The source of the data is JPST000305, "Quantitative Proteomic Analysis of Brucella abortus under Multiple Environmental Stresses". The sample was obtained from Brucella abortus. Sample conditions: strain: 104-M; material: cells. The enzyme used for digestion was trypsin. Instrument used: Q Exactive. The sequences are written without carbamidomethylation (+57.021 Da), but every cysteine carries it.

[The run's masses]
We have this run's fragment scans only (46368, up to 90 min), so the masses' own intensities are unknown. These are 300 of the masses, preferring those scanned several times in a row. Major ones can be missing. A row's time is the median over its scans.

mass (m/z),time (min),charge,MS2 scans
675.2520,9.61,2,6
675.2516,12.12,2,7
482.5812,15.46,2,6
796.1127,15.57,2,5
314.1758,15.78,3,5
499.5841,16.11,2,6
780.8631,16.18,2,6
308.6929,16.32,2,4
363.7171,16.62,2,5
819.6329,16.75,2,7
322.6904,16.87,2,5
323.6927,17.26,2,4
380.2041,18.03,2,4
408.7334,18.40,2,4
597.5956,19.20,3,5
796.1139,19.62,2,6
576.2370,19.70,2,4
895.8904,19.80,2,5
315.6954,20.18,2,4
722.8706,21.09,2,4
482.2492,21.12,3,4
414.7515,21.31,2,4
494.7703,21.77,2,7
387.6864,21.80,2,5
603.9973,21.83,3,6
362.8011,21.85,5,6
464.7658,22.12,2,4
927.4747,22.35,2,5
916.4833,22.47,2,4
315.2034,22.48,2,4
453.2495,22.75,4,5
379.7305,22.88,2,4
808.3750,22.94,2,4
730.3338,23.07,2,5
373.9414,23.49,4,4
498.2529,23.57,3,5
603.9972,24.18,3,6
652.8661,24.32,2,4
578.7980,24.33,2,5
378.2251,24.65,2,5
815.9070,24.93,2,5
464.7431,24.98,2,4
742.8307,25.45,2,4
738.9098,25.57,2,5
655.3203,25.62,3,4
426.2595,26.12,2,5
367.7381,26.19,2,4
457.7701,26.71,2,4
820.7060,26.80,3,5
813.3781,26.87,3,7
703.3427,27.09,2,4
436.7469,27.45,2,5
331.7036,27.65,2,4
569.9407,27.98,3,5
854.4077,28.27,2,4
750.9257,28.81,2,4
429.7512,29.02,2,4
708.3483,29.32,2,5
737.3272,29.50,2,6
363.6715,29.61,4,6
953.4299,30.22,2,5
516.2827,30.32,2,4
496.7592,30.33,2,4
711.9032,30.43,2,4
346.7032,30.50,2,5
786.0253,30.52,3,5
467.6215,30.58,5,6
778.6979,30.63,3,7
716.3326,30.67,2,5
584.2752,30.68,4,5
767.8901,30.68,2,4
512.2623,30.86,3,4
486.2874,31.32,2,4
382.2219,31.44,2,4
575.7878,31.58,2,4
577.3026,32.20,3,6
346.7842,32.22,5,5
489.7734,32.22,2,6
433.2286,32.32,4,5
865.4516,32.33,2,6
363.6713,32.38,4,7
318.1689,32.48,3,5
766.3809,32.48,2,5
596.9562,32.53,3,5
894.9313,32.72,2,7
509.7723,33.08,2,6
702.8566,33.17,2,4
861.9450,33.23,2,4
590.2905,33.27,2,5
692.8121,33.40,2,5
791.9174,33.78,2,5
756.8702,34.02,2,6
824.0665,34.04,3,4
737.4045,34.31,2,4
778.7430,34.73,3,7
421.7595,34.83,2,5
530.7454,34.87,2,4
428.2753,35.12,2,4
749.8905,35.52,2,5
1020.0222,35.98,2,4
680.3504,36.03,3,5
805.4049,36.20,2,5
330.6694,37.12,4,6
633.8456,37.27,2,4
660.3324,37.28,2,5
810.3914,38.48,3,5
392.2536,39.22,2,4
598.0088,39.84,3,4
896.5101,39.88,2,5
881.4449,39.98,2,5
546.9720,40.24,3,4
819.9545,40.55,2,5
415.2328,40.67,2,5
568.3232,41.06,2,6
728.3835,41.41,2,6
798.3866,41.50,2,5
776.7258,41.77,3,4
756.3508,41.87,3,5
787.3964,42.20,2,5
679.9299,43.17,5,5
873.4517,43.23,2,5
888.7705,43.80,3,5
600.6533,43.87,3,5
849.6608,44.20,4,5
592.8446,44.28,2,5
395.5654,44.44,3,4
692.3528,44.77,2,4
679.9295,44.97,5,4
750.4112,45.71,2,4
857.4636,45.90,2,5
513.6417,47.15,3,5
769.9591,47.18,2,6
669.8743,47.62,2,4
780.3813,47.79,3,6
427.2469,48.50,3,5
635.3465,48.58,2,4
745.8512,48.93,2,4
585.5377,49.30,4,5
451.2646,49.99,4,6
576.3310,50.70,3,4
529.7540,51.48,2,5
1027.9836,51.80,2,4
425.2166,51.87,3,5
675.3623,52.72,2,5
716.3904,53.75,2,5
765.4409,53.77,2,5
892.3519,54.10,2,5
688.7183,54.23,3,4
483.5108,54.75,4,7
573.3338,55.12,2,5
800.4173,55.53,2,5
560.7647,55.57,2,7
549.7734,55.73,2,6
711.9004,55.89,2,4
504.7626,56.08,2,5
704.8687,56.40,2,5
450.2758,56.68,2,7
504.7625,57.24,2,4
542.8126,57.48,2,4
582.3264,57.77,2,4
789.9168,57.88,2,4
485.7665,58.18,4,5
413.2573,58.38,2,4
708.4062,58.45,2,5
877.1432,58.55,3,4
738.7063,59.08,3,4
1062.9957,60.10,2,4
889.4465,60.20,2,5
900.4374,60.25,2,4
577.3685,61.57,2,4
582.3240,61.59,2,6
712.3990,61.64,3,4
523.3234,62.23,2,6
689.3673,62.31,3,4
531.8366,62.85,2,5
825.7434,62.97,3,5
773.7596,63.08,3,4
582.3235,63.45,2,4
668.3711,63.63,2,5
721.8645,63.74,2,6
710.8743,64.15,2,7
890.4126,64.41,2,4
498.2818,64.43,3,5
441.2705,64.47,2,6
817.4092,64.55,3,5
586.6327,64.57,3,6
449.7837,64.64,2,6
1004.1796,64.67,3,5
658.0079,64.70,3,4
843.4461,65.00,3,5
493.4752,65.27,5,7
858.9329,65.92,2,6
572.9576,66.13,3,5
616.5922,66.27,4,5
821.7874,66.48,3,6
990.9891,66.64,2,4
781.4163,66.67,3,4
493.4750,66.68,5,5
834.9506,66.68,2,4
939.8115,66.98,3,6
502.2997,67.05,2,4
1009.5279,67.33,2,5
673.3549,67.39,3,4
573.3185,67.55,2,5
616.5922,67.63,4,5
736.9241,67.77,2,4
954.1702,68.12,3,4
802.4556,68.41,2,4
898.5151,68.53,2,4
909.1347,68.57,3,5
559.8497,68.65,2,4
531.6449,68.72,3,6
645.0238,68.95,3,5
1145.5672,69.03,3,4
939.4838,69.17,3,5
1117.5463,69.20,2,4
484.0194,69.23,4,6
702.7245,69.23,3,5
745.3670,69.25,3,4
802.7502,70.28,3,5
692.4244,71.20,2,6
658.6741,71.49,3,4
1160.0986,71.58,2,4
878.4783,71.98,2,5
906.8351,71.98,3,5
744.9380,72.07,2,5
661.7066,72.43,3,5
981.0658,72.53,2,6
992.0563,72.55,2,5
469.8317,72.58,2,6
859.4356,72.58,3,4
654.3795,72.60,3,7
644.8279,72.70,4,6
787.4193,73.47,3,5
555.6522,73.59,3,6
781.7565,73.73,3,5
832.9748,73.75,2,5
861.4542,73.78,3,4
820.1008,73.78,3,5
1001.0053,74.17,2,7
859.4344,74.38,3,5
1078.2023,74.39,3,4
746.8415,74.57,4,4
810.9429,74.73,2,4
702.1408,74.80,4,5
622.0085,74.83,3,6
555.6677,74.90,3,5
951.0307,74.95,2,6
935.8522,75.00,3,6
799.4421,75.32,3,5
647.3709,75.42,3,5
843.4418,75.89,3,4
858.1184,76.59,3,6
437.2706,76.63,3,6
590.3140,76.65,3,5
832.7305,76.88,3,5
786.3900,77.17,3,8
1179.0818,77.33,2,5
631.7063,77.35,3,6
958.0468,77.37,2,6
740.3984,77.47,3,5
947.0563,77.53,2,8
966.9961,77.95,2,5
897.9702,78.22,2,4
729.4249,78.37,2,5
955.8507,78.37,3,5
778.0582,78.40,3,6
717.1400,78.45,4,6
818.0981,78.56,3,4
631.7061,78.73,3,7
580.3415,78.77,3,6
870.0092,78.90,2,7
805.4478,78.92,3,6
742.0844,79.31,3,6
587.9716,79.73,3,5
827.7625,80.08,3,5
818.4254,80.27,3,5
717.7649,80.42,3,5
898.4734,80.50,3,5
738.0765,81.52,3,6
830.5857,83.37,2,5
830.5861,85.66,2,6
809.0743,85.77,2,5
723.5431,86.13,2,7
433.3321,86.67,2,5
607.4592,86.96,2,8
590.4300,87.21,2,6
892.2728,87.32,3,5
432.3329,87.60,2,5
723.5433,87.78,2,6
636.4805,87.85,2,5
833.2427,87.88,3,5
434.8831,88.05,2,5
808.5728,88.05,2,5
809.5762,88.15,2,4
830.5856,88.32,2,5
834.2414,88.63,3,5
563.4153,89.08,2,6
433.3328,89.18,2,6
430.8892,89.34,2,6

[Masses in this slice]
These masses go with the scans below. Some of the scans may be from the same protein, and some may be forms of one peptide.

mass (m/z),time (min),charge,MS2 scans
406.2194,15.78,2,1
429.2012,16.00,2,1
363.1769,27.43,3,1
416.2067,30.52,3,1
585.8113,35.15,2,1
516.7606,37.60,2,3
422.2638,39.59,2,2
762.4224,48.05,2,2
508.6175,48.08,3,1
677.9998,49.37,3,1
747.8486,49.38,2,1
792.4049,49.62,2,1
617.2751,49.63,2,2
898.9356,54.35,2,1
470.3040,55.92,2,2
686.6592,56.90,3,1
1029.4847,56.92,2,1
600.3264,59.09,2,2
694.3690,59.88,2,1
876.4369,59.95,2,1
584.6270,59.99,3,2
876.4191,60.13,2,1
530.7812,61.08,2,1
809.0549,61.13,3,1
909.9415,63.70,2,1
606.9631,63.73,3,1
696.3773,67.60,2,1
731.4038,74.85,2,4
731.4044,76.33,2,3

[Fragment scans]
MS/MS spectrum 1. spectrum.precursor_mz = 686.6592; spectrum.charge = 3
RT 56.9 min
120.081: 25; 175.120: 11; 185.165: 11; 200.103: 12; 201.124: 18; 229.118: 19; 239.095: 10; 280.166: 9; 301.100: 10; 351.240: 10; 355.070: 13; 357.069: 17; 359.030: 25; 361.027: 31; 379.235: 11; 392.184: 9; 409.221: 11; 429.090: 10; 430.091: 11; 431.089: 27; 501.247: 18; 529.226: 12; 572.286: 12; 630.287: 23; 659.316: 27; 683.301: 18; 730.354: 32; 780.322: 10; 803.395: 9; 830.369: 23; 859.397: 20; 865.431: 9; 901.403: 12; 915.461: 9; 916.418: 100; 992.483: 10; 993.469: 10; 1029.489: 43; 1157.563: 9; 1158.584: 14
Explained peaks: y(1) +R = 175.120 | y(3) +YA = 409.221 | y(4) +Y = 572.286 | y(5) +S = 659.316 | y(6) +A = 730.354 | y(7) +E = 859.397 | y(8) +G = 916.418 | y(10) +QL = 1157.563 | b(2) +LD = 229.118 | b(5) +QGD = 529.226 | b(7) +PG = 683.301 | b(8) +F = 830.369 | b(9) +A = 901.403 | a(2) = 201.124 | prec++ = 1029.489 | internal-AQ = 200.103 | internal-PGFAQ = 501.247 | F immonium = 120.081
Hits:
- LDQGDPGFAQLGEASYYAR, secure, 99%

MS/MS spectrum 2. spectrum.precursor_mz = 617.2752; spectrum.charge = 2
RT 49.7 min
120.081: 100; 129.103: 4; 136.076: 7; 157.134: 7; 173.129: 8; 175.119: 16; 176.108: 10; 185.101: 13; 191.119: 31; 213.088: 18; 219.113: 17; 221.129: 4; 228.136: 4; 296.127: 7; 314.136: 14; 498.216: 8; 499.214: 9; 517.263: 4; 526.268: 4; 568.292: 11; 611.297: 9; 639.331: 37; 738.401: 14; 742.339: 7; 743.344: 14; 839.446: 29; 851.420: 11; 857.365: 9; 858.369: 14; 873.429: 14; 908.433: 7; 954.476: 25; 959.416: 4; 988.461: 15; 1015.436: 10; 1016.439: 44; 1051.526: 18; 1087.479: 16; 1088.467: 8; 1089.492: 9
Explained peaks: y(1) +R = 175.119 | y(3) +CY = 498.216 | y(4) +L = 611.297 | y(5) +M = 742.339 | y(6) +D = 857.365 | y(8) +GT = 1015.436 | b(2) +FA = 219.113 | y(8)-H2O++ = 499.214 | a(2) = 191.119 | F immonium = 120.081 | Y immonium = 136.076
Hits:
- FAGTDMLCYR, secure, 99%

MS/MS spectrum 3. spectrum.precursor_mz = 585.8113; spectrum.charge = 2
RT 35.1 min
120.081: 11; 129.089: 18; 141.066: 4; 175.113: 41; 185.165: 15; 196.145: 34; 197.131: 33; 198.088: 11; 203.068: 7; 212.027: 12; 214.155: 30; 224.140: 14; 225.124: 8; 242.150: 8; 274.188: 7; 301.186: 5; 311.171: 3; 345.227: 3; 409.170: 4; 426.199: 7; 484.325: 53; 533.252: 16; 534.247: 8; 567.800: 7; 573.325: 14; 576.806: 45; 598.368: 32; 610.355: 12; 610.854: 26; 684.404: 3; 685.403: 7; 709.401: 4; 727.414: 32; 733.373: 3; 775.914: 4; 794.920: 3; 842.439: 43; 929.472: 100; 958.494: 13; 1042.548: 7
Explained peaks: y(2) +VR = 274.188 | y(4) +PI = 484.325 | y(5) +N = 598.368 | y(6) +E = 727.414 | y(7) +D = 842.439 | y(8) +S = 929.472 | y(9) +L = 1042.548 | b(2) +QL = 242.150 | y(6)-H2O = 709.401 | b(2)-H2O = 224.140 | b(2)-NH3 = 225.124 | b(3)-H2O = 311.171 | b(4)-H2O = 426.199 | a(2) = 214.155 | a(3) = 301.186 | prec-H2O++ = 576.806 | internal-SD = 203.068
Hits:
- QLSDENPIVR, secure, 99%

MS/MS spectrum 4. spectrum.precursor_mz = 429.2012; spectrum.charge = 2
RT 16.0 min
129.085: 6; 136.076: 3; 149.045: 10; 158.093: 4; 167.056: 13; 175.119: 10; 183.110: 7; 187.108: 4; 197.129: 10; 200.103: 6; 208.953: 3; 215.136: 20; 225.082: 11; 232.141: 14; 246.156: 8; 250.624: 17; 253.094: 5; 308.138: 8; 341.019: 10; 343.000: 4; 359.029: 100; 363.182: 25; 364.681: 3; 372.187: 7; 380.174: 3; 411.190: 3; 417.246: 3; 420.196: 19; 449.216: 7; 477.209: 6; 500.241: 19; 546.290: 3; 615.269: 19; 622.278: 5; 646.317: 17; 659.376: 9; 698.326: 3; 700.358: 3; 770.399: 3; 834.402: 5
Explained peaks: y(1) +R = 175.119 | y(2) +G = 232.141 | y(3) +M = 363.182 | y(4) +H = 500.241 | y(4)++ = 250.624 | y(5) +D = 615.269 | y(5)++ = 308.138 | y(6)++ +L = 364.681 | y(1)-NH3 = 158.093 | b(4)-H2O = 477.209 | prec-H2O++ = 420.196
Hits:
- ELDHMGR, secure, 99%

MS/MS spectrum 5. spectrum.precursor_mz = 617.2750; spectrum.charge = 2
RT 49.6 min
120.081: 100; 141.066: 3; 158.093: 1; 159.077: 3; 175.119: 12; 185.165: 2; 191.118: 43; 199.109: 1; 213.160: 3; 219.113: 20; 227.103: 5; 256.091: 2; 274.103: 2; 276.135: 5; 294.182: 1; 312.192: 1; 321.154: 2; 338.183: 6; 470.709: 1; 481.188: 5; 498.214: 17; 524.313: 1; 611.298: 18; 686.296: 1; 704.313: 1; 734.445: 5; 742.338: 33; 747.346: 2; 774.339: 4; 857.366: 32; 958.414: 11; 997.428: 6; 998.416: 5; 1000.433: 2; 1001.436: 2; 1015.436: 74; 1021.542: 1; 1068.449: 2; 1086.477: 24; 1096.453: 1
The same precursor as scan 2 and at about the same time. The peaks in common include that scan's b(2), y(1), y(3), y(4), y(5), y(6) and y(8).
Explained peaks: y(1) +R = 175.119 | y(2) +Y = 338.183 | y(3) +C = 498.214 | y(4) +L = 611.298 | y(5) +M = 742.338 | y(6) +D = 857.366 | y(7) +T = 958.414 | y(8) +G = 1015.436 | y(9) +A = 1086.477 | b(2) +FA = 219.113 | b(3) +G = 276.135 | y(1)-NH3 = 158.093 | y(2)-NH3 = 321.154 | y(3)-NH3 = 481.188 | y(7)-H2O++ = 470.709 | y(8)-H2O = 997.428 | y(8)-NH3 = 998.416 | a(2) = 191.118 | internal-GT-H2O = 141.066 | internal-GT = 159.077 | internal-GTD-H2O = 256.091 | internal-GTD = 274.103 | F immonium = 120.081
Hits:
- FAGTDMLCYR, secure, 99%

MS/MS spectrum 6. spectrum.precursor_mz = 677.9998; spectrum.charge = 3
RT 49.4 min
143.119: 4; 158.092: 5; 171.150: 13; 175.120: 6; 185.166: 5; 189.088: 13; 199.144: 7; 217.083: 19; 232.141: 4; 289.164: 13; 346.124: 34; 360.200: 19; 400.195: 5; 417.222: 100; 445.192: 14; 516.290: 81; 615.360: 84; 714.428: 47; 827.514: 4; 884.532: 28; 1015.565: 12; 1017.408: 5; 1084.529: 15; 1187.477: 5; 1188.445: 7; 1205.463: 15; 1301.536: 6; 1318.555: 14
Explained peaks: no ion series assigned
Hits: no confident match

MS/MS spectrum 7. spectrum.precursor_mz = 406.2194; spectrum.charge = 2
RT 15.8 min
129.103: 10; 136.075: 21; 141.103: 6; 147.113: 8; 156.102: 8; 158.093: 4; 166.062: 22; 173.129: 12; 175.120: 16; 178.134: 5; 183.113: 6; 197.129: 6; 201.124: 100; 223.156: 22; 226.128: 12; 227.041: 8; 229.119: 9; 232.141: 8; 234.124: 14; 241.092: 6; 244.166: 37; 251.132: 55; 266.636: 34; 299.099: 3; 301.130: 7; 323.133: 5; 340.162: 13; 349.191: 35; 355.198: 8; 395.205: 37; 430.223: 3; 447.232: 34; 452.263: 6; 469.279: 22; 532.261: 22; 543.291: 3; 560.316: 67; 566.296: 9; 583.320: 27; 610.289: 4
Explained peaks: y(1) +K = 147.113 | y(2) +P = 244.166 | y(4) +PQ = 469.279 | y(5) +N = 583.320 | b(2) +DI = 229.119 | y(1)-H2O = 129.103 | y(3)-NH3 = 355.198 | y(5)-NH3 = 566.296 | a(2) = 201.124 | internal-NPQ = 340.162
Hits:
- DINPQPK, favoured, 75%
- anything else, outside chance, 25%

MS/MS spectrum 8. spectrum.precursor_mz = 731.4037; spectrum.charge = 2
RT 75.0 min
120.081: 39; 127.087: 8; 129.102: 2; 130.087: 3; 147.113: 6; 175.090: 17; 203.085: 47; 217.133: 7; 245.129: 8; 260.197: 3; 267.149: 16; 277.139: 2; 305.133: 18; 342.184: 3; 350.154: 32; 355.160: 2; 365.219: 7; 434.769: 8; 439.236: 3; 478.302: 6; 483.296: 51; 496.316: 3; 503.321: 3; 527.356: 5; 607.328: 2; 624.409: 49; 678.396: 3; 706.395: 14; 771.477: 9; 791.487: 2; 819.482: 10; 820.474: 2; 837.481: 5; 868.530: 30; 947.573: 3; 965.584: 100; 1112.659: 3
Explained peaks: y(1) +K = 147.113 | y(2) +L = 260.197 | y(5) +PAV = 527.356 | y(6) +P = 624.409 | y(7) +F = 771.477 | y(8) +P = 868.530 | y(8)++ = 434.769 | y(9) +P = 965.584 | y(9)++ = 483.296 | y(10) +F = 1112.659 | b(2) +AM = 203.085 | b(3) +F = 350.154 | y(1)-H2O = 129.102 | y(1)-NH3 = 130.087 | a(2) = 175.090 | internal-FP-CO = 217.133 | internal-FP = 245.129 | internal-FPP = 342.184 | internal-PPAV = 365.219 | internal-PPFP = 439.236 | internal-PPAVL = 478.302 | internal-PPFPPA = 607.328 | F immonium = 120.081
Hits:
- AMFFPPFPPAVLK, secure, 99%

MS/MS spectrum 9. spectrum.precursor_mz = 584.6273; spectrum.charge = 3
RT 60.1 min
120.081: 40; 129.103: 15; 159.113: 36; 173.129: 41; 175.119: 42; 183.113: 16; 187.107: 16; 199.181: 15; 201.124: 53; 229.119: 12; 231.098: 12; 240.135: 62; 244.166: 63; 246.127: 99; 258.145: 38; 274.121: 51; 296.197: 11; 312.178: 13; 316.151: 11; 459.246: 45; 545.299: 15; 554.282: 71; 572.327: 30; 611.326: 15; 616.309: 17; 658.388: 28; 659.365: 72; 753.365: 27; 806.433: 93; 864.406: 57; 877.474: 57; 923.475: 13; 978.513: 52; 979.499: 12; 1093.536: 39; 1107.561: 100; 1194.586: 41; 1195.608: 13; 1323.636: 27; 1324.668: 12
Explained peaks: y(1) +R = 175.119 | y(2) +H = 312.178 | y(3) +F = 459.246 | y(4) +L = 572.327 | y(5) +S = 659.365 | y(6) +F = 806.433 | y(7) +A = 877.474 | y(8) +T = 978.513 | y(9) +D = 1093.536 | y(10) +T = 1194.586 | y(11) +E = 1323.636 | b(2) +IS = 201.124 | b(2)-H2O = 183.113 | a(2) = 173.129 | internal-SV-CO = 159.113 | internal-SV = 187.107 | internal-VE = 229.119 | internal-ET = 231.098 | internal-SVE = 316.151 | F immonium = 120.081
Hits:
- ISVEETDTAFSLFHR, secure, 99%

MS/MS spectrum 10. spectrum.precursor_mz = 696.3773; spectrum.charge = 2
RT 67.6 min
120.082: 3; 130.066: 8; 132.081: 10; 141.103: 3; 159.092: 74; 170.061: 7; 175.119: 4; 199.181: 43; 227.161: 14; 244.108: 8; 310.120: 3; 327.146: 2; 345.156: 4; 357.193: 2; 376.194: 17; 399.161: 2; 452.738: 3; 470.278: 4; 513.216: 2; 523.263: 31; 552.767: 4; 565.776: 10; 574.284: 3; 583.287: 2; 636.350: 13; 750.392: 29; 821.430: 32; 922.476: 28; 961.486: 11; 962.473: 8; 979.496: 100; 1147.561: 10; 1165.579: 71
Explained peaks: y(1) +R = 175.119 | y(3) +SN = 376.194 | y(4) +F = 523.263 | y(5) +L = 636.350 | y(6) +N = 750.392 | y(7) +A = 821.430 | y(8) +T = 922.476 | y(9) +G = 979.496 | y(10) +W = 1165.579 | y(10)++ = 583.287 | b(4) = 470.278 | y(8)-H2O++ = 452.738 | y(9)-H2O = 961.486 | y(9)-NH3 = 962.473 | y(10)-H2O = 1147.561 | y(10)-H2O++ = 574.284 | a(2) = 199.181 | internal-WG = 244.108 | internal-WGT-H2O = 327.146 | internal-WGT = 345.156 | internal-LWG = 357.193 | F immonium = 120.082 | W immonium = 159.092
Hits:
- LLWGTANLFSNR, secure, 99%

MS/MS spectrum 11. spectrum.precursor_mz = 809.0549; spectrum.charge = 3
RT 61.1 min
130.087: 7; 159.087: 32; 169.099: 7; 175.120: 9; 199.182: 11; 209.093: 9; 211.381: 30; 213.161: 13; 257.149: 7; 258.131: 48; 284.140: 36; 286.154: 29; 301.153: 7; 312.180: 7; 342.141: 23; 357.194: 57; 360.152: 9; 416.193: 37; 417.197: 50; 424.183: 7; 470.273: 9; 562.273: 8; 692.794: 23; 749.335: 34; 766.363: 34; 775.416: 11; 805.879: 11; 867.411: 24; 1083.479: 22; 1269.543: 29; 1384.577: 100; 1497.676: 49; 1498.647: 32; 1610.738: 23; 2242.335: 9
Explained peaks: y(1) +R = 175.120 | y(2) +H = 312.180 | y(4) +SY = 562.273 | y(6) +GF = 766.363 | y(7) +T = 867.411 | y(9) +SE = 1083.479 | y(11) +GE = 1269.543 | y(12) +N[Deamidated] = 1384.577 | y(12)++ = 692.794 | y(13) +I = 1497.676 | y(13)++ = 749.335 | y(14) +I = 1610.738 | y(14)++ = 805.879 | b(4) = 360.152 | b(4)-H2O = 342.141 | internal-VI = 213.161 | internal-WV = 286.154 | internal-NSV = 301.153 | internal-VAW = 357.194
Hits:
- GTNSVAWVIIN[Deamidated]GESETGFSYHR, secure, 99%

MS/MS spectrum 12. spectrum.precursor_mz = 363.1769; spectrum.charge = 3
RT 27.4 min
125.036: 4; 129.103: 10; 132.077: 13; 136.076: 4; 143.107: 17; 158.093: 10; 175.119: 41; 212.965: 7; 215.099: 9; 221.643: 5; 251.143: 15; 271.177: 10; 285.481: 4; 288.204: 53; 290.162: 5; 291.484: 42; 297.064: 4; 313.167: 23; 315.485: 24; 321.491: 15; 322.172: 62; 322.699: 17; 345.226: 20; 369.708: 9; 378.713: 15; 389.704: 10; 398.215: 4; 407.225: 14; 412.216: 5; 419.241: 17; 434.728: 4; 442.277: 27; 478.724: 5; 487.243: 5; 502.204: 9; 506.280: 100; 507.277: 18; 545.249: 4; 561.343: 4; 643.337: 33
Explained peaks: y(1) +R = 175.119 | y(2) +L = 288.204 | y(3) +M = 419.241 | y(4) +S = 506.280 | y(5) +H = 643.337 | y(5)++ = 322.172 | y(6)++ +L = 378.713 | y(7)++ +G = 407.225 | y(8)++ +C = 487.243 | y(1)-NH3 = 158.093 | y(2)-NH3 = 271.177 | y(5)-H2O++ = 313.167 | y(6)-H2O++ = 369.708 | y(8)-NH3++ = 478.724
Hits:
- NCGLHSMLR, secure, 99%

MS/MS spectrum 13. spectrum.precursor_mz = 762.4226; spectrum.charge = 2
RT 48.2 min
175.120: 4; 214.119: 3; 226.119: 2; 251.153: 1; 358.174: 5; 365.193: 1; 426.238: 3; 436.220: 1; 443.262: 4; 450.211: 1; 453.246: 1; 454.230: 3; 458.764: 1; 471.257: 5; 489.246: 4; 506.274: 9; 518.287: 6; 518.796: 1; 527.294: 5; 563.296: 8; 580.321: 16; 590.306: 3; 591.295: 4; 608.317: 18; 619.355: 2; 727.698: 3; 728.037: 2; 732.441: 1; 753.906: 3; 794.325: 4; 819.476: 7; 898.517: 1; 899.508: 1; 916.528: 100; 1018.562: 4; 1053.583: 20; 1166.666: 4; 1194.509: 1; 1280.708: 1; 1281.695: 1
Explained peaks: y(1) +R = 175.120 | y(4) +PAY = 506.274 | y(5) +L = 619.355 | y(6) +L = 732.441 | y(7) +S = 819.476 | y(8) +P = 916.528 | y(8)++ = 458.764 | y(9) +H = 1053.583 | y(9)++ = 527.294 | y(10) +L = 1166.666 | y(11) +N = 1280.708 | b(4) = 358.174 | b(5) +L = 471.257 | b(6) +H = 608.317 | b(9)++ +PSL = 453.246 | b(10) +L = 1018.562 | y(4)-NH3 = 489.246 | y(8)-H2O = 898.517 | y(8)-NH3 = 899.508 | y(9)-H2O++ = 518.287 | b(3)-H2O = 226.119 | b(5)-NH3 = 454.230 | b(6)-H2O = 590.306 | b(6)-NH3 = 591.295 | a(5) = 443.262 | a(6) = 580.321 | prec-NH3++ = 753.906 | internal-VN = 214.119 | internal-LH = 251.153 | internal-NLH = 365.193
Hits:
- GSVNLHPSLLPAYR, secure, 99%

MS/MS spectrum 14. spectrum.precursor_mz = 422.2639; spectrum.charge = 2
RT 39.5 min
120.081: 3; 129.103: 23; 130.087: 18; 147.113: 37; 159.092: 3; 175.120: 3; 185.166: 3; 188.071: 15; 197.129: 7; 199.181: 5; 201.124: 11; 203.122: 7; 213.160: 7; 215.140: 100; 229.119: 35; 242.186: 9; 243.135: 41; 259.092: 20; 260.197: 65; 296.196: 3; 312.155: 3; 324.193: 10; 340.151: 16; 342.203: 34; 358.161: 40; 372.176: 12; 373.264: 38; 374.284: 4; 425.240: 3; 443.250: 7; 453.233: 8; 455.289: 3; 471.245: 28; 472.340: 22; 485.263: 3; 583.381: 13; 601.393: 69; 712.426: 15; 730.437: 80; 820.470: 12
Explained peaks: y(1) +K = 147.113 | y(2) +L = 260.197 | y(5) +EVI = 601.393 | y(6) +E = 730.437 | b(2) +LE = 243.135 | b(3) +E = 372.176 | b(4) +V = 471.245 | y(1)-H2O = 129.103 | y(1)-NH3 = 130.087 | y(2)-H2O = 242.186 | y(5)-H2O = 583.381 | y(6)-H2O = 712.426 | b(4)-H2O = 453.233 | a(2) = 215.140 | a(4) = 443.250 | internal-VI-CO = 185.166 | internal-EV-CO = 201.124 | internal-VI = 213.160 | internal-EV = 229.119 | internal-EE = 259.092 | internal-EVI-H2O = 324.193 | internal-EEV-H2O = 340.151 | internal-EVI = 342.203 | internal-EEV = 358.161 | internal-EVIL = 455.289
Hits:
- LEEVILK, secure, 99%

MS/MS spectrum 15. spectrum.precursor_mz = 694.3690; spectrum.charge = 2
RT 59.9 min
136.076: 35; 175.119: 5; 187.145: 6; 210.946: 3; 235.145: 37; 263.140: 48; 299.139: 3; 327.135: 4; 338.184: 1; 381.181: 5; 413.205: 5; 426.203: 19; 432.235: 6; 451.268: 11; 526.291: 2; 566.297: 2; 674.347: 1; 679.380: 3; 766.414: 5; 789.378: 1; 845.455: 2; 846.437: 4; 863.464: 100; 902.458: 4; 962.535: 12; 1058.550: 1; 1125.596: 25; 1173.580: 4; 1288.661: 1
Explained peaks: y(1) +R = 175.119 | y(2) +Y = 338.184 | y(3) +I = 451.268 | y(4) +D = 566.297 | y(5) +I = 679.380 | y(6) +S = 766.414 | y(7) +P = 863.464 | y(7)++ = 432.235 | y(8) +V = 962.535 | y(9) +Y = 1125.596 | y(10) +Y = 1288.661 | b(2) +VY = 263.140 | b(3) +Y = 426.203 | y(7)-H2O = 845.455 | y(7)-NH3 = 846.437 | a(2) = 235.145 | internal-YY-CO = 299.139 | internal-YY = 327.135 | internal-PSID = 413.205 | internal-PSIDI = 526.291 | Y immonium = 136.076
Hits:
- VYYVPSIDIYR, secure, 99%

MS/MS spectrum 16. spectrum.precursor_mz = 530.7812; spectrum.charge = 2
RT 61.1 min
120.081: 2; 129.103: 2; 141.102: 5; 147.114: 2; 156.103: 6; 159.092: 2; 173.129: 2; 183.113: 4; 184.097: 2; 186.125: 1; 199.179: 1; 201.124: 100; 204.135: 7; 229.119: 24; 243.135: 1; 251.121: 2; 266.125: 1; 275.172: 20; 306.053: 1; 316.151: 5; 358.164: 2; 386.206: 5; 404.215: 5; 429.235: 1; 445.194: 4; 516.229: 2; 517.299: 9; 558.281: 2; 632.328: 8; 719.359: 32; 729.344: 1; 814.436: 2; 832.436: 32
Explained peaks: y(1) +K = 147.114 | y(2) +G = 204.135 | y(3) +A = 275.172 | y(4) +E = 404.215 | y(5) +L = 517.299 | y(6) +D = 632.328 | y(7) +S = 719.359 | y(8) +L = 832.436 | b(2) +DI = 229.119 | b(4) +LS = 429.235 | y(1)-H2O = 129.103 | y(2)-H2O = 186.125 | y(4)-H2O = 386.206 | y(8)-H2O = 814.436 | a(2) = 201.124 | internal-LE = 243.135 | internal-LSD = 316.151 | internal-DLE = 358.164 | internal-SDLE = 445.194
Hits:
- DILSDLEAGK, secure, 99%

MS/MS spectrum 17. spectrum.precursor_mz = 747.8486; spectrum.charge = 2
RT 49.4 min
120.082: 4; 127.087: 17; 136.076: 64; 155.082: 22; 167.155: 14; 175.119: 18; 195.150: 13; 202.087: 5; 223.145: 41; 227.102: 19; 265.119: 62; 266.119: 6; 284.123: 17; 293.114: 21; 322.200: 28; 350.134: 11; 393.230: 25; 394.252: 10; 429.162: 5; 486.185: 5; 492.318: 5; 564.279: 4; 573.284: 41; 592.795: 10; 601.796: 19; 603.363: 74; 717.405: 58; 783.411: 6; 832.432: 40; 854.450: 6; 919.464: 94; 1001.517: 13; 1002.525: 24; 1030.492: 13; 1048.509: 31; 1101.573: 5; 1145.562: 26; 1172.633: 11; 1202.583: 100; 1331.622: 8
Explained peaks: y(1) +R = 175.119 | y(5) = 603.363 | y(6) +N = 717.405 | y(7) +D = 832.432 | y(8) +S = 919.464 | y(9) +E = 1048.509 | y(10) +P = 1145.562 | y(10)++ = 573.284 | y(11) +G = 1202.583 | y(11)++ = 601.796 | y(12) +E = 1331.622 | b(2) +YE = 293.114 | b(3) +G = 350.134 | y(9)-H2O = 1030.492 | y(10)-H2O++ = 564.279 | y(11)-H2O++ = 592.795 | a(2) = 265.119 | internal-GP-CO = 127.087 | internal-GP = 155.082 | internal-PE = 227.102 | internal-EGP = 284.123 | internal-PESD = 429.162 | F immonium = 120.082 | Y immonium = 136.076
Hits:
- YEGPESDNPLAFR, secure, 99%

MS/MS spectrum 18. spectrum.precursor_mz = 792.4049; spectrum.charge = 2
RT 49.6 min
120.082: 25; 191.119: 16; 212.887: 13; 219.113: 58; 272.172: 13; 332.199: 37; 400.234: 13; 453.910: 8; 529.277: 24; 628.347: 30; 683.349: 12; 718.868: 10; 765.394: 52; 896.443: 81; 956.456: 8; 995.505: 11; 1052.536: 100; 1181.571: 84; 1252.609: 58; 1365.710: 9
Explained peaks: y(2) +PR = 272.172 | y(3) +Q = 400.234 | y(4) +E = 529.277 | y(5) +V = 628.347 | y(6) +H = 765.394 | y(7) +M = 896.443 | y(8) +V = 995.505 | y(9) +G = 1052.536 | y(10) +E = 1181.571 | y(11) +A = 1252.609 | y(12) +L = 1365.710 | y(12)++ = 683.349 | y(13)++ +A = 718.868 | b(2) +FA = 219.113 | b(3) +L = 332.199 | b(9) = 956.456 | a(2) = 191.119 | F immonium = 120.082
Hits:
- FALAEGVMHVEQPR, secure, 99%

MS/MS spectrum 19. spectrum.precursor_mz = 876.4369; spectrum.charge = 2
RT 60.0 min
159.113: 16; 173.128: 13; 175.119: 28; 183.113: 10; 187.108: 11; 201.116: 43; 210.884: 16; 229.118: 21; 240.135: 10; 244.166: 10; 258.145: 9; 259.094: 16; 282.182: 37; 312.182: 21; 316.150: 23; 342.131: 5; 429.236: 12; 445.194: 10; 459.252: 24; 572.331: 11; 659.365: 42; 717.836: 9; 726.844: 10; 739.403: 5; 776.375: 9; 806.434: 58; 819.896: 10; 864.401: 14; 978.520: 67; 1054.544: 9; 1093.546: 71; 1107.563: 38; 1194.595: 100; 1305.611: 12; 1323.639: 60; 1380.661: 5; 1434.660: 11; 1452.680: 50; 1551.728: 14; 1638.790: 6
The same neutral mass as scan 9, at another charge and at about the same time. Shared peaks include scan 9's y(3), y(4), y(5), y(6), y(8), y(9), y(10) and y(11).
Explained peaks: y(1) +R = 175.119 | y(2) +H = 312.182 | y(3) +F = 459.252 | y(4) +L = 572.331 | y(5) +S = 659.365 | y(6) +F = 806.434 | y(8) +TA = 978.520 | y(9) +D = 1093.546 | y(10) +T = 1194.595 | y(11) +E = 1323.639 | y(12) +E = 1452.680 | y(12)++ = 726.844 | y(13)++ +V = 776.375 | y(14) +S = 1638.790 | y(14)++ = 819.896 | b(4) = 429.236 | y(12)-H2O = 1434.660 | y(12)-H2O++ = 717.836 | b(2)-H2O = 183.113 | b(3)-H2O = 282.182 | a(2) = 173.128 | internal-SV-CO = 159.113 | internal-SV = 187.108 | internal-VE = 229.118 | internal-EE = 259.094 | internal-SVE = 316.150 | internal-SVEE = 445.194
Hits:
- ISVEETDTAFSLFHR, secure, 99%

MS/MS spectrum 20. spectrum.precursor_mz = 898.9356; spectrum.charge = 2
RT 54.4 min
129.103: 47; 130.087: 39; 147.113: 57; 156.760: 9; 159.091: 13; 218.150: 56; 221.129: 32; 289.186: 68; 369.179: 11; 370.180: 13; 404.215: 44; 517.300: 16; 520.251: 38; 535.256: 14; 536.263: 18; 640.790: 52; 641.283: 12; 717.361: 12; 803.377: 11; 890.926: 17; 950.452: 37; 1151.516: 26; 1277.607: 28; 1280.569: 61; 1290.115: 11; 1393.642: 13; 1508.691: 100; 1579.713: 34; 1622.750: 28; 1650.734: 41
Explained peaks: y(1) +K = 147.113 | y(2) +A = 218.150 | y(3) +A = 289.186 | y(4) +D = 404.215 | y(5) +I = 517.300 | y(11) = 1277.607 | y(12)++ +R = 717.361 | b(4) = 520.251 | b(6) +PW = 803.377 | b(7) +F = 950.452 | b(9) +SN = 1151.516 | b(10) +E = 1280.569 | b(10)++ = 640.790 | b(11) +I = 1393.642 | b(12) +D = 1508.691 | b(13) +A = 1579.713 | b(14) +A = 1650.734 | y(1)-H2O = 129.103 | y(1)-NH3 = 130.087 | a(2) = 221.129 | a(14) = 1622.750 | W immonium = 159.091
Hits:
- TFDRPWFSNEIDAAK, secure, 99%

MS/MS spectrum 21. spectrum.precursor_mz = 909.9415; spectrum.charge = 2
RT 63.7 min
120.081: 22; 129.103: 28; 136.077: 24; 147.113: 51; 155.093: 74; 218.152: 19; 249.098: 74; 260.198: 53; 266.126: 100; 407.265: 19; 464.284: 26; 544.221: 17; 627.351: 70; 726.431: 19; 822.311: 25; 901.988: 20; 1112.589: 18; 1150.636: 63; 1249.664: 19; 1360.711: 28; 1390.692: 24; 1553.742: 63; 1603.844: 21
Explained peaks: y(1) +K = 147.113 | y(2) +L = 260.198 | y(3) +F = 407.265 | y(4) +G = 464.284 | y(5) +Y = 627.351 | y(6) +V = 726.431 | y(10) = 1112.589 | y(12) +DY = 1390.692 | y(13) +Y = 1553.742 | b(2) +HQ = 266.126 | b(4) +YD = 544.221 | b(6) +YD = 822.311 | y(1)-H2O = 129.103 | b(2)-NH3 = 249.098 | F immonium = 120.081 | Y immonium = 136.077
Hits:
- HQYDYDVATVYGFLK, secure, 99%

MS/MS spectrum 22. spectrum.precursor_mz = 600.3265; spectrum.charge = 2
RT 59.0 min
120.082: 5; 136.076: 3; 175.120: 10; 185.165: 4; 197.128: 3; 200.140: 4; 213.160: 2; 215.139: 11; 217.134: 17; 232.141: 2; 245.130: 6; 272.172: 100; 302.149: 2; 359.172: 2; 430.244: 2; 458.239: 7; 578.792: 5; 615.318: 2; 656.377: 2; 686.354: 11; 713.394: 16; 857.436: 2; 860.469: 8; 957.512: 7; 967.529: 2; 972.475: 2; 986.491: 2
Explained peaks: y(1) +R = 175.120 | y(2) +P = 272.172 | y(6) = 656.377 | y(7) +G = 713.394 | y(8) +F = 860.469 | y(9) +P = 957.512 | a(2) = 215.139 | internal-VI-CO = 185.165 | internal-VI = 213.160 | internal-PF-CO = 217.134 | internal-PF = 245.130 | internal-PFG = 302.149 | internal-PFGG = 359.172 | internal-PFGGV = 458.239 | F immonium = 120.082
Hits:
- ELPFGGVIDPR, secure, 99%

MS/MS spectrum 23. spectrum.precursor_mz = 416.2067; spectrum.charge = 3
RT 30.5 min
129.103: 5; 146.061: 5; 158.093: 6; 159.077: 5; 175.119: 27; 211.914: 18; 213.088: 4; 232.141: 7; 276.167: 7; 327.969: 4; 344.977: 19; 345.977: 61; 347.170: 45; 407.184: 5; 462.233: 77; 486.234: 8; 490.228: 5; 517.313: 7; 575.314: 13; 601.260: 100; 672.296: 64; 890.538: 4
Explained peaks: y(1) +R = 175.119 | y(2) +T = 276.167 | y(4) +QL = 517.313 | y(1)-NH3 = 158.093
Hits:
- NSQDGLDQLTR, favoured, 80%
- anything else, outside chance, 20%

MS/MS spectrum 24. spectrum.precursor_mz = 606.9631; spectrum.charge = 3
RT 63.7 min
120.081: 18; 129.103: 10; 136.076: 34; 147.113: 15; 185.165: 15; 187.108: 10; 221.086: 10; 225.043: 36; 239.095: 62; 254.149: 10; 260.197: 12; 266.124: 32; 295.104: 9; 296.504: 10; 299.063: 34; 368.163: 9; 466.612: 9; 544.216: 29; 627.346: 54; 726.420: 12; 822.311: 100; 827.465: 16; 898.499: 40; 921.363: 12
The same neutral mass as scan 21, at another charge and at about the same time. The peaks in common include scan 21's b(2), b(4), b(6), y(1), y(2), y(5) and y(6).
Explained peaks: y(1) +K = 147.113 | y(2) +L = 260.197 | y(5) +YGF = 627.346 | y(6) +V = 726.420 | y(7) +T = 827.465 | y(8) +A = 898.499 | b(2) +HQ = 266.124 | b(4) +YD = 544.216 | b(6) +YD = 822.311 | b(7) +V = 921.363 | y(1)-H2O = 129.103 | internal-YGF = 368.163 | F immonium = 120.081 | Y immonium = 136.076
Hits:
- HQYDYDVATVYGFLK, secure, 99%

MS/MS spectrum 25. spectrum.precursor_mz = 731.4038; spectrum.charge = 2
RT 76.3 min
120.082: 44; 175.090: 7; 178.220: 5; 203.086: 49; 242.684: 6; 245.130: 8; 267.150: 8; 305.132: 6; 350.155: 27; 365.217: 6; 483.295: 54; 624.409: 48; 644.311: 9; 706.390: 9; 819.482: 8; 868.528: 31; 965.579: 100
The same precursor as scan 8. The peaks in common include that scan's b(2), b(3), y(6), y(8), y(9) and y(9)++.
Explained peaks: y(6) = 624.409 | y(8) +PF = 868.528 | y(9) +P = 965.579 | y(9)++ = 483.295 | b(2) +AM = 203.086 | b(3) +F = 350.155 | a(2) = 175.090 | internal-FP = 245.130 | internal-PPAV = 365.217 | F immonium = 120.082
Hits:
- AMFFPPFPPAVLK, probable, 90%

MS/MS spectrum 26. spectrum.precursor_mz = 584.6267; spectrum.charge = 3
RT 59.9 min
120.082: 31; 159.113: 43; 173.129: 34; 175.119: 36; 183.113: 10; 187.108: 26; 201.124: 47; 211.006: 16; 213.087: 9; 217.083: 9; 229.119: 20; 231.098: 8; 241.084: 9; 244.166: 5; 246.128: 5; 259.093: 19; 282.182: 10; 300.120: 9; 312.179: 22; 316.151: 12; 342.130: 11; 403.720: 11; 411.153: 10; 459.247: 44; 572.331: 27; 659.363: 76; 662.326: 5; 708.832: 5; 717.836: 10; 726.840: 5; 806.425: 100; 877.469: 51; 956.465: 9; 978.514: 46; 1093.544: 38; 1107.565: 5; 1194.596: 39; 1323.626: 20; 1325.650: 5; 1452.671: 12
The same neutral mass as scan 19, in a different charge state and at about the same time. Recurring here: scan 19's y(5), y(6), y(8), y(9), y(10), y(11), y(12) and y(12)++.
Explained peaks: y(1) +R = 175.119 | y(2) +H = 312.179 | y(3) +F = 459.247 | y(4) +L = 572.331 | y(5) +S = 659.363 | y(6) +F = 806.425 | y(6)++ = 403.720 | y(7) +A = 877.469 | y(8) +T = 978.514 | y(9) +D = 1093.544 | y(10) +T = 1194.596 | y(11) +E = 1323.626 | y(11)++ = 662.326 | y(12) +E = 1452.671 | y(12)++ = 726.840 | b(2) +IS = 201.124 | y(12)-H2O++ = 717.836 | b(2)-H2O = 183.113 | b(3)-H2O = 282.182 | a(2) = 173.129 | internal-SV-CO = 159.113 | internal-SV = 187.108 | internal-ET-H2O = 213.087 | internal-TD = 217.083 | internal-VE = 229.119 | internal-ET = 231.098 | internal-EE-H2O = 241.084 | internal-EE = 259.093 | internal-SVE = 316.151 | F immonium = 120.082
Hits:
- ISVEETDTAFSLFHR, secure, 99%

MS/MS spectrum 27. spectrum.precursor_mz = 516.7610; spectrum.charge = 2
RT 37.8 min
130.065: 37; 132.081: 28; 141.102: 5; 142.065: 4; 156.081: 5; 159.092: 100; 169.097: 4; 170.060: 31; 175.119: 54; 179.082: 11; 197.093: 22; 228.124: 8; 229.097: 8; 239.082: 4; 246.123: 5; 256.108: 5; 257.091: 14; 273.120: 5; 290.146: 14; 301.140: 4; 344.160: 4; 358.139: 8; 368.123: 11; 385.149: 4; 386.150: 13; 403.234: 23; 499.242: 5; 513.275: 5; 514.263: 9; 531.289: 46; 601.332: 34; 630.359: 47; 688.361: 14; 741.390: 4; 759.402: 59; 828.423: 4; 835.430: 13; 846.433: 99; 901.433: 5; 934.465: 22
Explained peaks: y(1) +R = 175.119 | y(2) +D = 290.146 | y(3) +I = 403.234 | y(4) +Q = 531.289 | y(5) +V = 630.359 | y(6) +E = 759.402 | y(7) +S = 846.433 | y(2)-NH3 = 273.120 | y(4)-H2O = 513.275 | y(4)-NH3 = 514.263 | y(6)-H2O = 741.390 | y(7)-H2O = 828.423 | b(2)-H2O = 256.108 | b(3)-H2O = 385.149 | a(2) = 246.123 | W immonium = 159.092
Hits:
- WSEVQIDR, secure, 99%

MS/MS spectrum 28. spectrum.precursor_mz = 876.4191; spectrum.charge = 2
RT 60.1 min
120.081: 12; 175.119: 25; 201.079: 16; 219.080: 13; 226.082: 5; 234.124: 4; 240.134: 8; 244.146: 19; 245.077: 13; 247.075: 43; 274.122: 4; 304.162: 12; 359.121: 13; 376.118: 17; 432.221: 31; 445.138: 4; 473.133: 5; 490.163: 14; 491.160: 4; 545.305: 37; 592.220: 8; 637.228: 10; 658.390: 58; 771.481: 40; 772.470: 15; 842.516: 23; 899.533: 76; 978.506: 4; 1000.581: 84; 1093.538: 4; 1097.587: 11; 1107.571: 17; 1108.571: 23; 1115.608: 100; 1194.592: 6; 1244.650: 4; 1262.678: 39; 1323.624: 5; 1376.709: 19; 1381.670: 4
Explained peaks: y(1) +R = 175.119 | y(2) +E = 304.162 | y(3) +Q = 432.221 | y(4) +L = 545.305 | y(5) +L = 658.390 | y(6) +I = 771.481 | y(7) +A = 842.516 | y(8) +G = 899.533 | y(9) +T = 1000.581 | y(10) +D = 1115.608 | y(11) +F = 1262.678 | y(12) +N = 1376.709 | b(2) +MD = 247.075 | b(3) +E = 376.118 | b(4) +N = 490.163 | b(5) +F = 637.228 | b(4)-NH3 = 473.133 | a(2) = 219.080 | internal-DE = 245.077 | internal-DEN = 359.121 | F immonium = 120.081
Hits:
- MDENFDTGAILLQER, secure, 99%

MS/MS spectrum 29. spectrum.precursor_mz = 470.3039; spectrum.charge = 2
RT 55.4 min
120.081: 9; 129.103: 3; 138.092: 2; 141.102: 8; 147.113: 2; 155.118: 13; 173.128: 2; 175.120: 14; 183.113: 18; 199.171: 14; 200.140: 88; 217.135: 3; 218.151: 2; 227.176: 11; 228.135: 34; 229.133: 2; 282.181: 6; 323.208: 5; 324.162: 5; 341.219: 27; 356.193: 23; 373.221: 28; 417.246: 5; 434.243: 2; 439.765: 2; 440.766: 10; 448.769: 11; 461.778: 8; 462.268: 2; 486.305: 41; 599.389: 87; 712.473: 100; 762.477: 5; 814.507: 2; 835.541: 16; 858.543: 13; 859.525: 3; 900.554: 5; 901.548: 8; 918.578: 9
Explained peaks: y(1) +R = 175.120 | y(3) +PT = 373.221 | y(4) +L = 486.305 | y(5) +L = 599.389 | y(6) +L = 712.473 | b(2) +NL = 228.135 | b(3) +L = 341.219 | y(3)-NH3 = 356.193 | b(3)-H2O = 323.208 | a(2) = 200.140 | internal-LL = 227.176
Hits:
- NLLLLPTR, secure, 99%

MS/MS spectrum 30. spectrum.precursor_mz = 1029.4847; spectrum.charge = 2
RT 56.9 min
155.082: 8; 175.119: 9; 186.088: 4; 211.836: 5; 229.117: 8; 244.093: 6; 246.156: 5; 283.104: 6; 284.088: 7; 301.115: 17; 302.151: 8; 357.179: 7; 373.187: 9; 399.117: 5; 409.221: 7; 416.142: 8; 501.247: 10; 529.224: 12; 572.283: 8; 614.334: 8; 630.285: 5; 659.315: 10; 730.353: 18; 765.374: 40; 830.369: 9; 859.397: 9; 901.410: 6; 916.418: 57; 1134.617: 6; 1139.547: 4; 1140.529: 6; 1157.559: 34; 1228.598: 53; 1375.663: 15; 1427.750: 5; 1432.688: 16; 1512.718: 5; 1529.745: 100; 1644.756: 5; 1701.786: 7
The same neutral mass as scan 1, in a different charge state and at about the same time. The peaks in common include that scan's y(1), y(3), y(4), y(5), y(6), y(7), y(8) and y(10).
Explained peaks: y(1) +R = 175.119 | y(2) +A = 246.156 | y(3) +Y = 409.221 | y(4) +Y = 572.283 | y(5) +S = 659.315 | y(6) +A = 730.353 | y(7) +E = 859.397 | y(8) +G = 916.418 | y(10) +QL = 1157.559 | y(11) +A = 1228.598 | y(12) +F = 1375.663 | y(13) +G = 1432.688 | y(14) +P = 1529.745 | y(14)++ = 765.374 | y(15) +D = 1644.756 | y(16) +G = 1701.786 | b(2) +LD = 229.117 | b(3) +Q = 357.179 | b(5) +GD = 529.224 | b(8) +PGF = 830.369 | b(9) +A = 901.410 | y(10)-H2O = 1139.547 | y(10)-NH3 = 1140.529 | y(14)-NH3 = 1512.718 | internal-PG = 155.082 | internal-QG = 186.088 | internal-DQ = 244.093 | internal-DQG = 301.115 | internal-PGF = 302.151 | internal-PGFA = 373.187 | internal-DQGD = 416.142 | internal-PGFAQ = 501.247 | internal-PGFAQL = 614.334
Hits:
- LDQGDPGFAQLGEASYYAR, secure, 99%

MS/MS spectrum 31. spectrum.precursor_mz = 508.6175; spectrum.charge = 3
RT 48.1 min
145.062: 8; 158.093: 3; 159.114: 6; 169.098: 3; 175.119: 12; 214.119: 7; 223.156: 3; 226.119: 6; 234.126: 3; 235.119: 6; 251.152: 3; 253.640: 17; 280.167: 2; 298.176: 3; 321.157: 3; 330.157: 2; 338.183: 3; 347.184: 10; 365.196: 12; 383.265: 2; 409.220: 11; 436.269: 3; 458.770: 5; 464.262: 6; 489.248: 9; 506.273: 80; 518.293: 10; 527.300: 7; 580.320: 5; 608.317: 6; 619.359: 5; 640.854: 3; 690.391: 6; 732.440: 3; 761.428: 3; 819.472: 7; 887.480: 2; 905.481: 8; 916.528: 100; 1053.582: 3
Same neutral mass as scan 13, in a different charge state and at about the same time. The peaks in common include that scan's y(4), y(5), y(6), y(7), y(8), y(8)++, y(9) and y(9)++.
Explained peaks: y(1) +R = 175.119 | y(2) +Y = 338.183 | y(3) +A = 409.220 | y(4) +P = 506.273 | y(4)++ = 253.640 | y(5) +L = 619.359 | y(6) +L = 732.440 | y(7) +S = 819.472 | y(8) +P = 916.528 | y(8)++ = 458.770 | y(9) +H = 1053.582 | y(9)++ = 527.300 | y(11)++ +NL = 640.854 | y(12)++ +V = 690.391 | b(2) +GS = 145.062 | b(6) = 608.317 | b(9) +PSL = 905.481 | y(1)-NH3 = 158.093 | y(2)-NH3 = 321.157 | y(4)-NH3 = 489.248 | y(9)-H2O++ = 518.293 | b(3)-H2O = 226.119 | b(9)-H2O = 887.480 | a(6) = 580.320 | internal-PA = 169.098 | internal-VN = 214.119 | internal-LH-CO = 223.156 | internal-HP = 235.119 | internal-LH = 251.152 | internal-PSL-H2O = 280.167 | internal-PSL = 298.176 | internal-NLH = 365.196 | internal-VNLH = 464.262
Hits:
- GSVNLHPSLLPAYR, secure, 99%

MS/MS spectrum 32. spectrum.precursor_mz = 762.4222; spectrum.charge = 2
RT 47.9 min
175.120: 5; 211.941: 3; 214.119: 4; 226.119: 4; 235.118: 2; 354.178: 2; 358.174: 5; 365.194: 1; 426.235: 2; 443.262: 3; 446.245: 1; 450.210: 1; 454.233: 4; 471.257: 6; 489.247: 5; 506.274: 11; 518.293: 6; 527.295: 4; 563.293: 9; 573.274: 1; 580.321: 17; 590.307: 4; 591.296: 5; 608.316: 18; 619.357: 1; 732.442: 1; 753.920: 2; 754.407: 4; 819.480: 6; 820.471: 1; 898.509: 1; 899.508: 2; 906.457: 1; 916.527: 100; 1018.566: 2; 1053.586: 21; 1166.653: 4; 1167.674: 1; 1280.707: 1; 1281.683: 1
The same precursor as scan 13 and at about the same time. The peaks in common include scan 13's y(4), y(5), y(6), y(7), y(8), y(9), y(9)++ and y(11).
Explained peaks: y(1) +R = 175.120 | y(4) +PAY = 506.274 | y(5) +L = 619.357 | y(6) +L = 732.442 | y(7) +S = 819.480 | y(8) +P = 916.527 | y(9) +H = 1053.586 | y(9)++ = 527.295 | y(11) +NL = 1280.707 | b(4) = 358.174 | b(5) +L = 471.257 | b(6) +H = 608.316 | b(10) = 1018.566 | y(4)-NH3 = 489.247 | y(8)-H2O = 898.509 | y(8)-NH3 = 899.508 | y(9)-H2O++ = 518.293 | b(3)-H2O = 226.119 | b(5)-NH3 = 454.233 | b(6)-H2O = 590.307 | b(6)-NH3 = 591.296 | a(5) = 443.262 | a(6) = 580.321 | internal-VN = 214.119 | internal-HP = 235.118 | internal-NLH = 365.194
Hits:
- GSVNLHPSLLPAYR, secure, 99%

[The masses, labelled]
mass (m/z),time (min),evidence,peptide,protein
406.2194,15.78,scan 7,DINPQPK (uncertain),"xylA, if the peptide is right"
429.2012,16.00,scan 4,ELDHMGR,xylA
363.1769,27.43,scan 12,NCGLHSMLR,wbkC
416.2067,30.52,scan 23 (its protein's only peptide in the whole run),NSQDGLDQLTR (uncertain),"Conserved domain protein (Q57BE8), if the peptide is right (rests on one peptide)"
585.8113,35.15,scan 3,QLSDENPIVR,ATP12 ATPase (Q57DC6)
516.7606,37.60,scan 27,WSEVQIDR,wbkC
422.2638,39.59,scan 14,LEEVILK,wbkC
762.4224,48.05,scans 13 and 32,GSVNLHPSLLPAYR,wbkC
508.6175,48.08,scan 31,GSVNLHPSLLPAYR,wbkC
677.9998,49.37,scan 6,unassigned,-
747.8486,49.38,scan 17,YEGPESDNPLAFR,xylA
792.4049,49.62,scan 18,FALAEGVMHVEQPR,ATP12 ATPase (Q57DC6)
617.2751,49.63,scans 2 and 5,FAGTDMLCYR,ATP12 ATPase (Q57DC6)
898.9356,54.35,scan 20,TFDRPWFSNEIDAAK,xylA
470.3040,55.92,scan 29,NLLLLPTR,ATP12 ATPase (Q57DC6)
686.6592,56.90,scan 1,LDQGDPGFAQLGEASYYAR,wbkC
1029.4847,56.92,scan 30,LDQGDPGFAQLGEASYYAR,wbkC
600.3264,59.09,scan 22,ELPFGGVIDPR,wbkC
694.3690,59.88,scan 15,VYYVPSIDIYR,wbkC
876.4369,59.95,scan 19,ISVEETDTAFSLFHR,wbkC
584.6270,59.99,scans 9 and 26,ISVEETDTAFSLFHR,wbkC
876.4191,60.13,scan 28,MDENFDTGAILLQER,wbkC
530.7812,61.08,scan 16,DILSDLEAGK,ATP12 ATPase (Q57DC6)
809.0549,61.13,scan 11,GTNSVAWVIIN[Deamidated]GESETGFSYHR,wbkC
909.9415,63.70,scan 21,HQYDYDVATVYGFLK,xylA
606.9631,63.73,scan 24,HQYDYDVATVYGFLK,xylA
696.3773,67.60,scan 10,LLWGTANLFSNR,xylA
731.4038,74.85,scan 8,AMFFPPFPPAVLK,wbkC
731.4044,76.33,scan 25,AMFFPPFPPAVLK,wbkC

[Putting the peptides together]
- Scans 1, 8, 9, 11, 12, 13, 14, 15, 19, 22, 25, 26, 27, 28, 30, 31 and 32: 11 peptides of GDP-perosamine N-formyltransferase (wbkC, Q2YML4). These scans cover residues 46-54, 102-167, 176-220, 224-236 and 241-251 of its 259 residues.
- Scans 2, 3, 5, 16, 18 and 29: 5 peptides of ATP12 ATPase (BruAb1_1008, Q57DC6). These scans cover residues 3-22, 63-70, 119-128 and 157-170 of its 260 residues.
- Scans 4, 10, 17, 20, 21 and 24: 5 peptides of Xylose isomerase (xylA, Q57EI4). These scans cover residues 14-26, 65-79, 136-147, 204-210 and 240-254 of its 435 residues. Scan 7 may belong here too.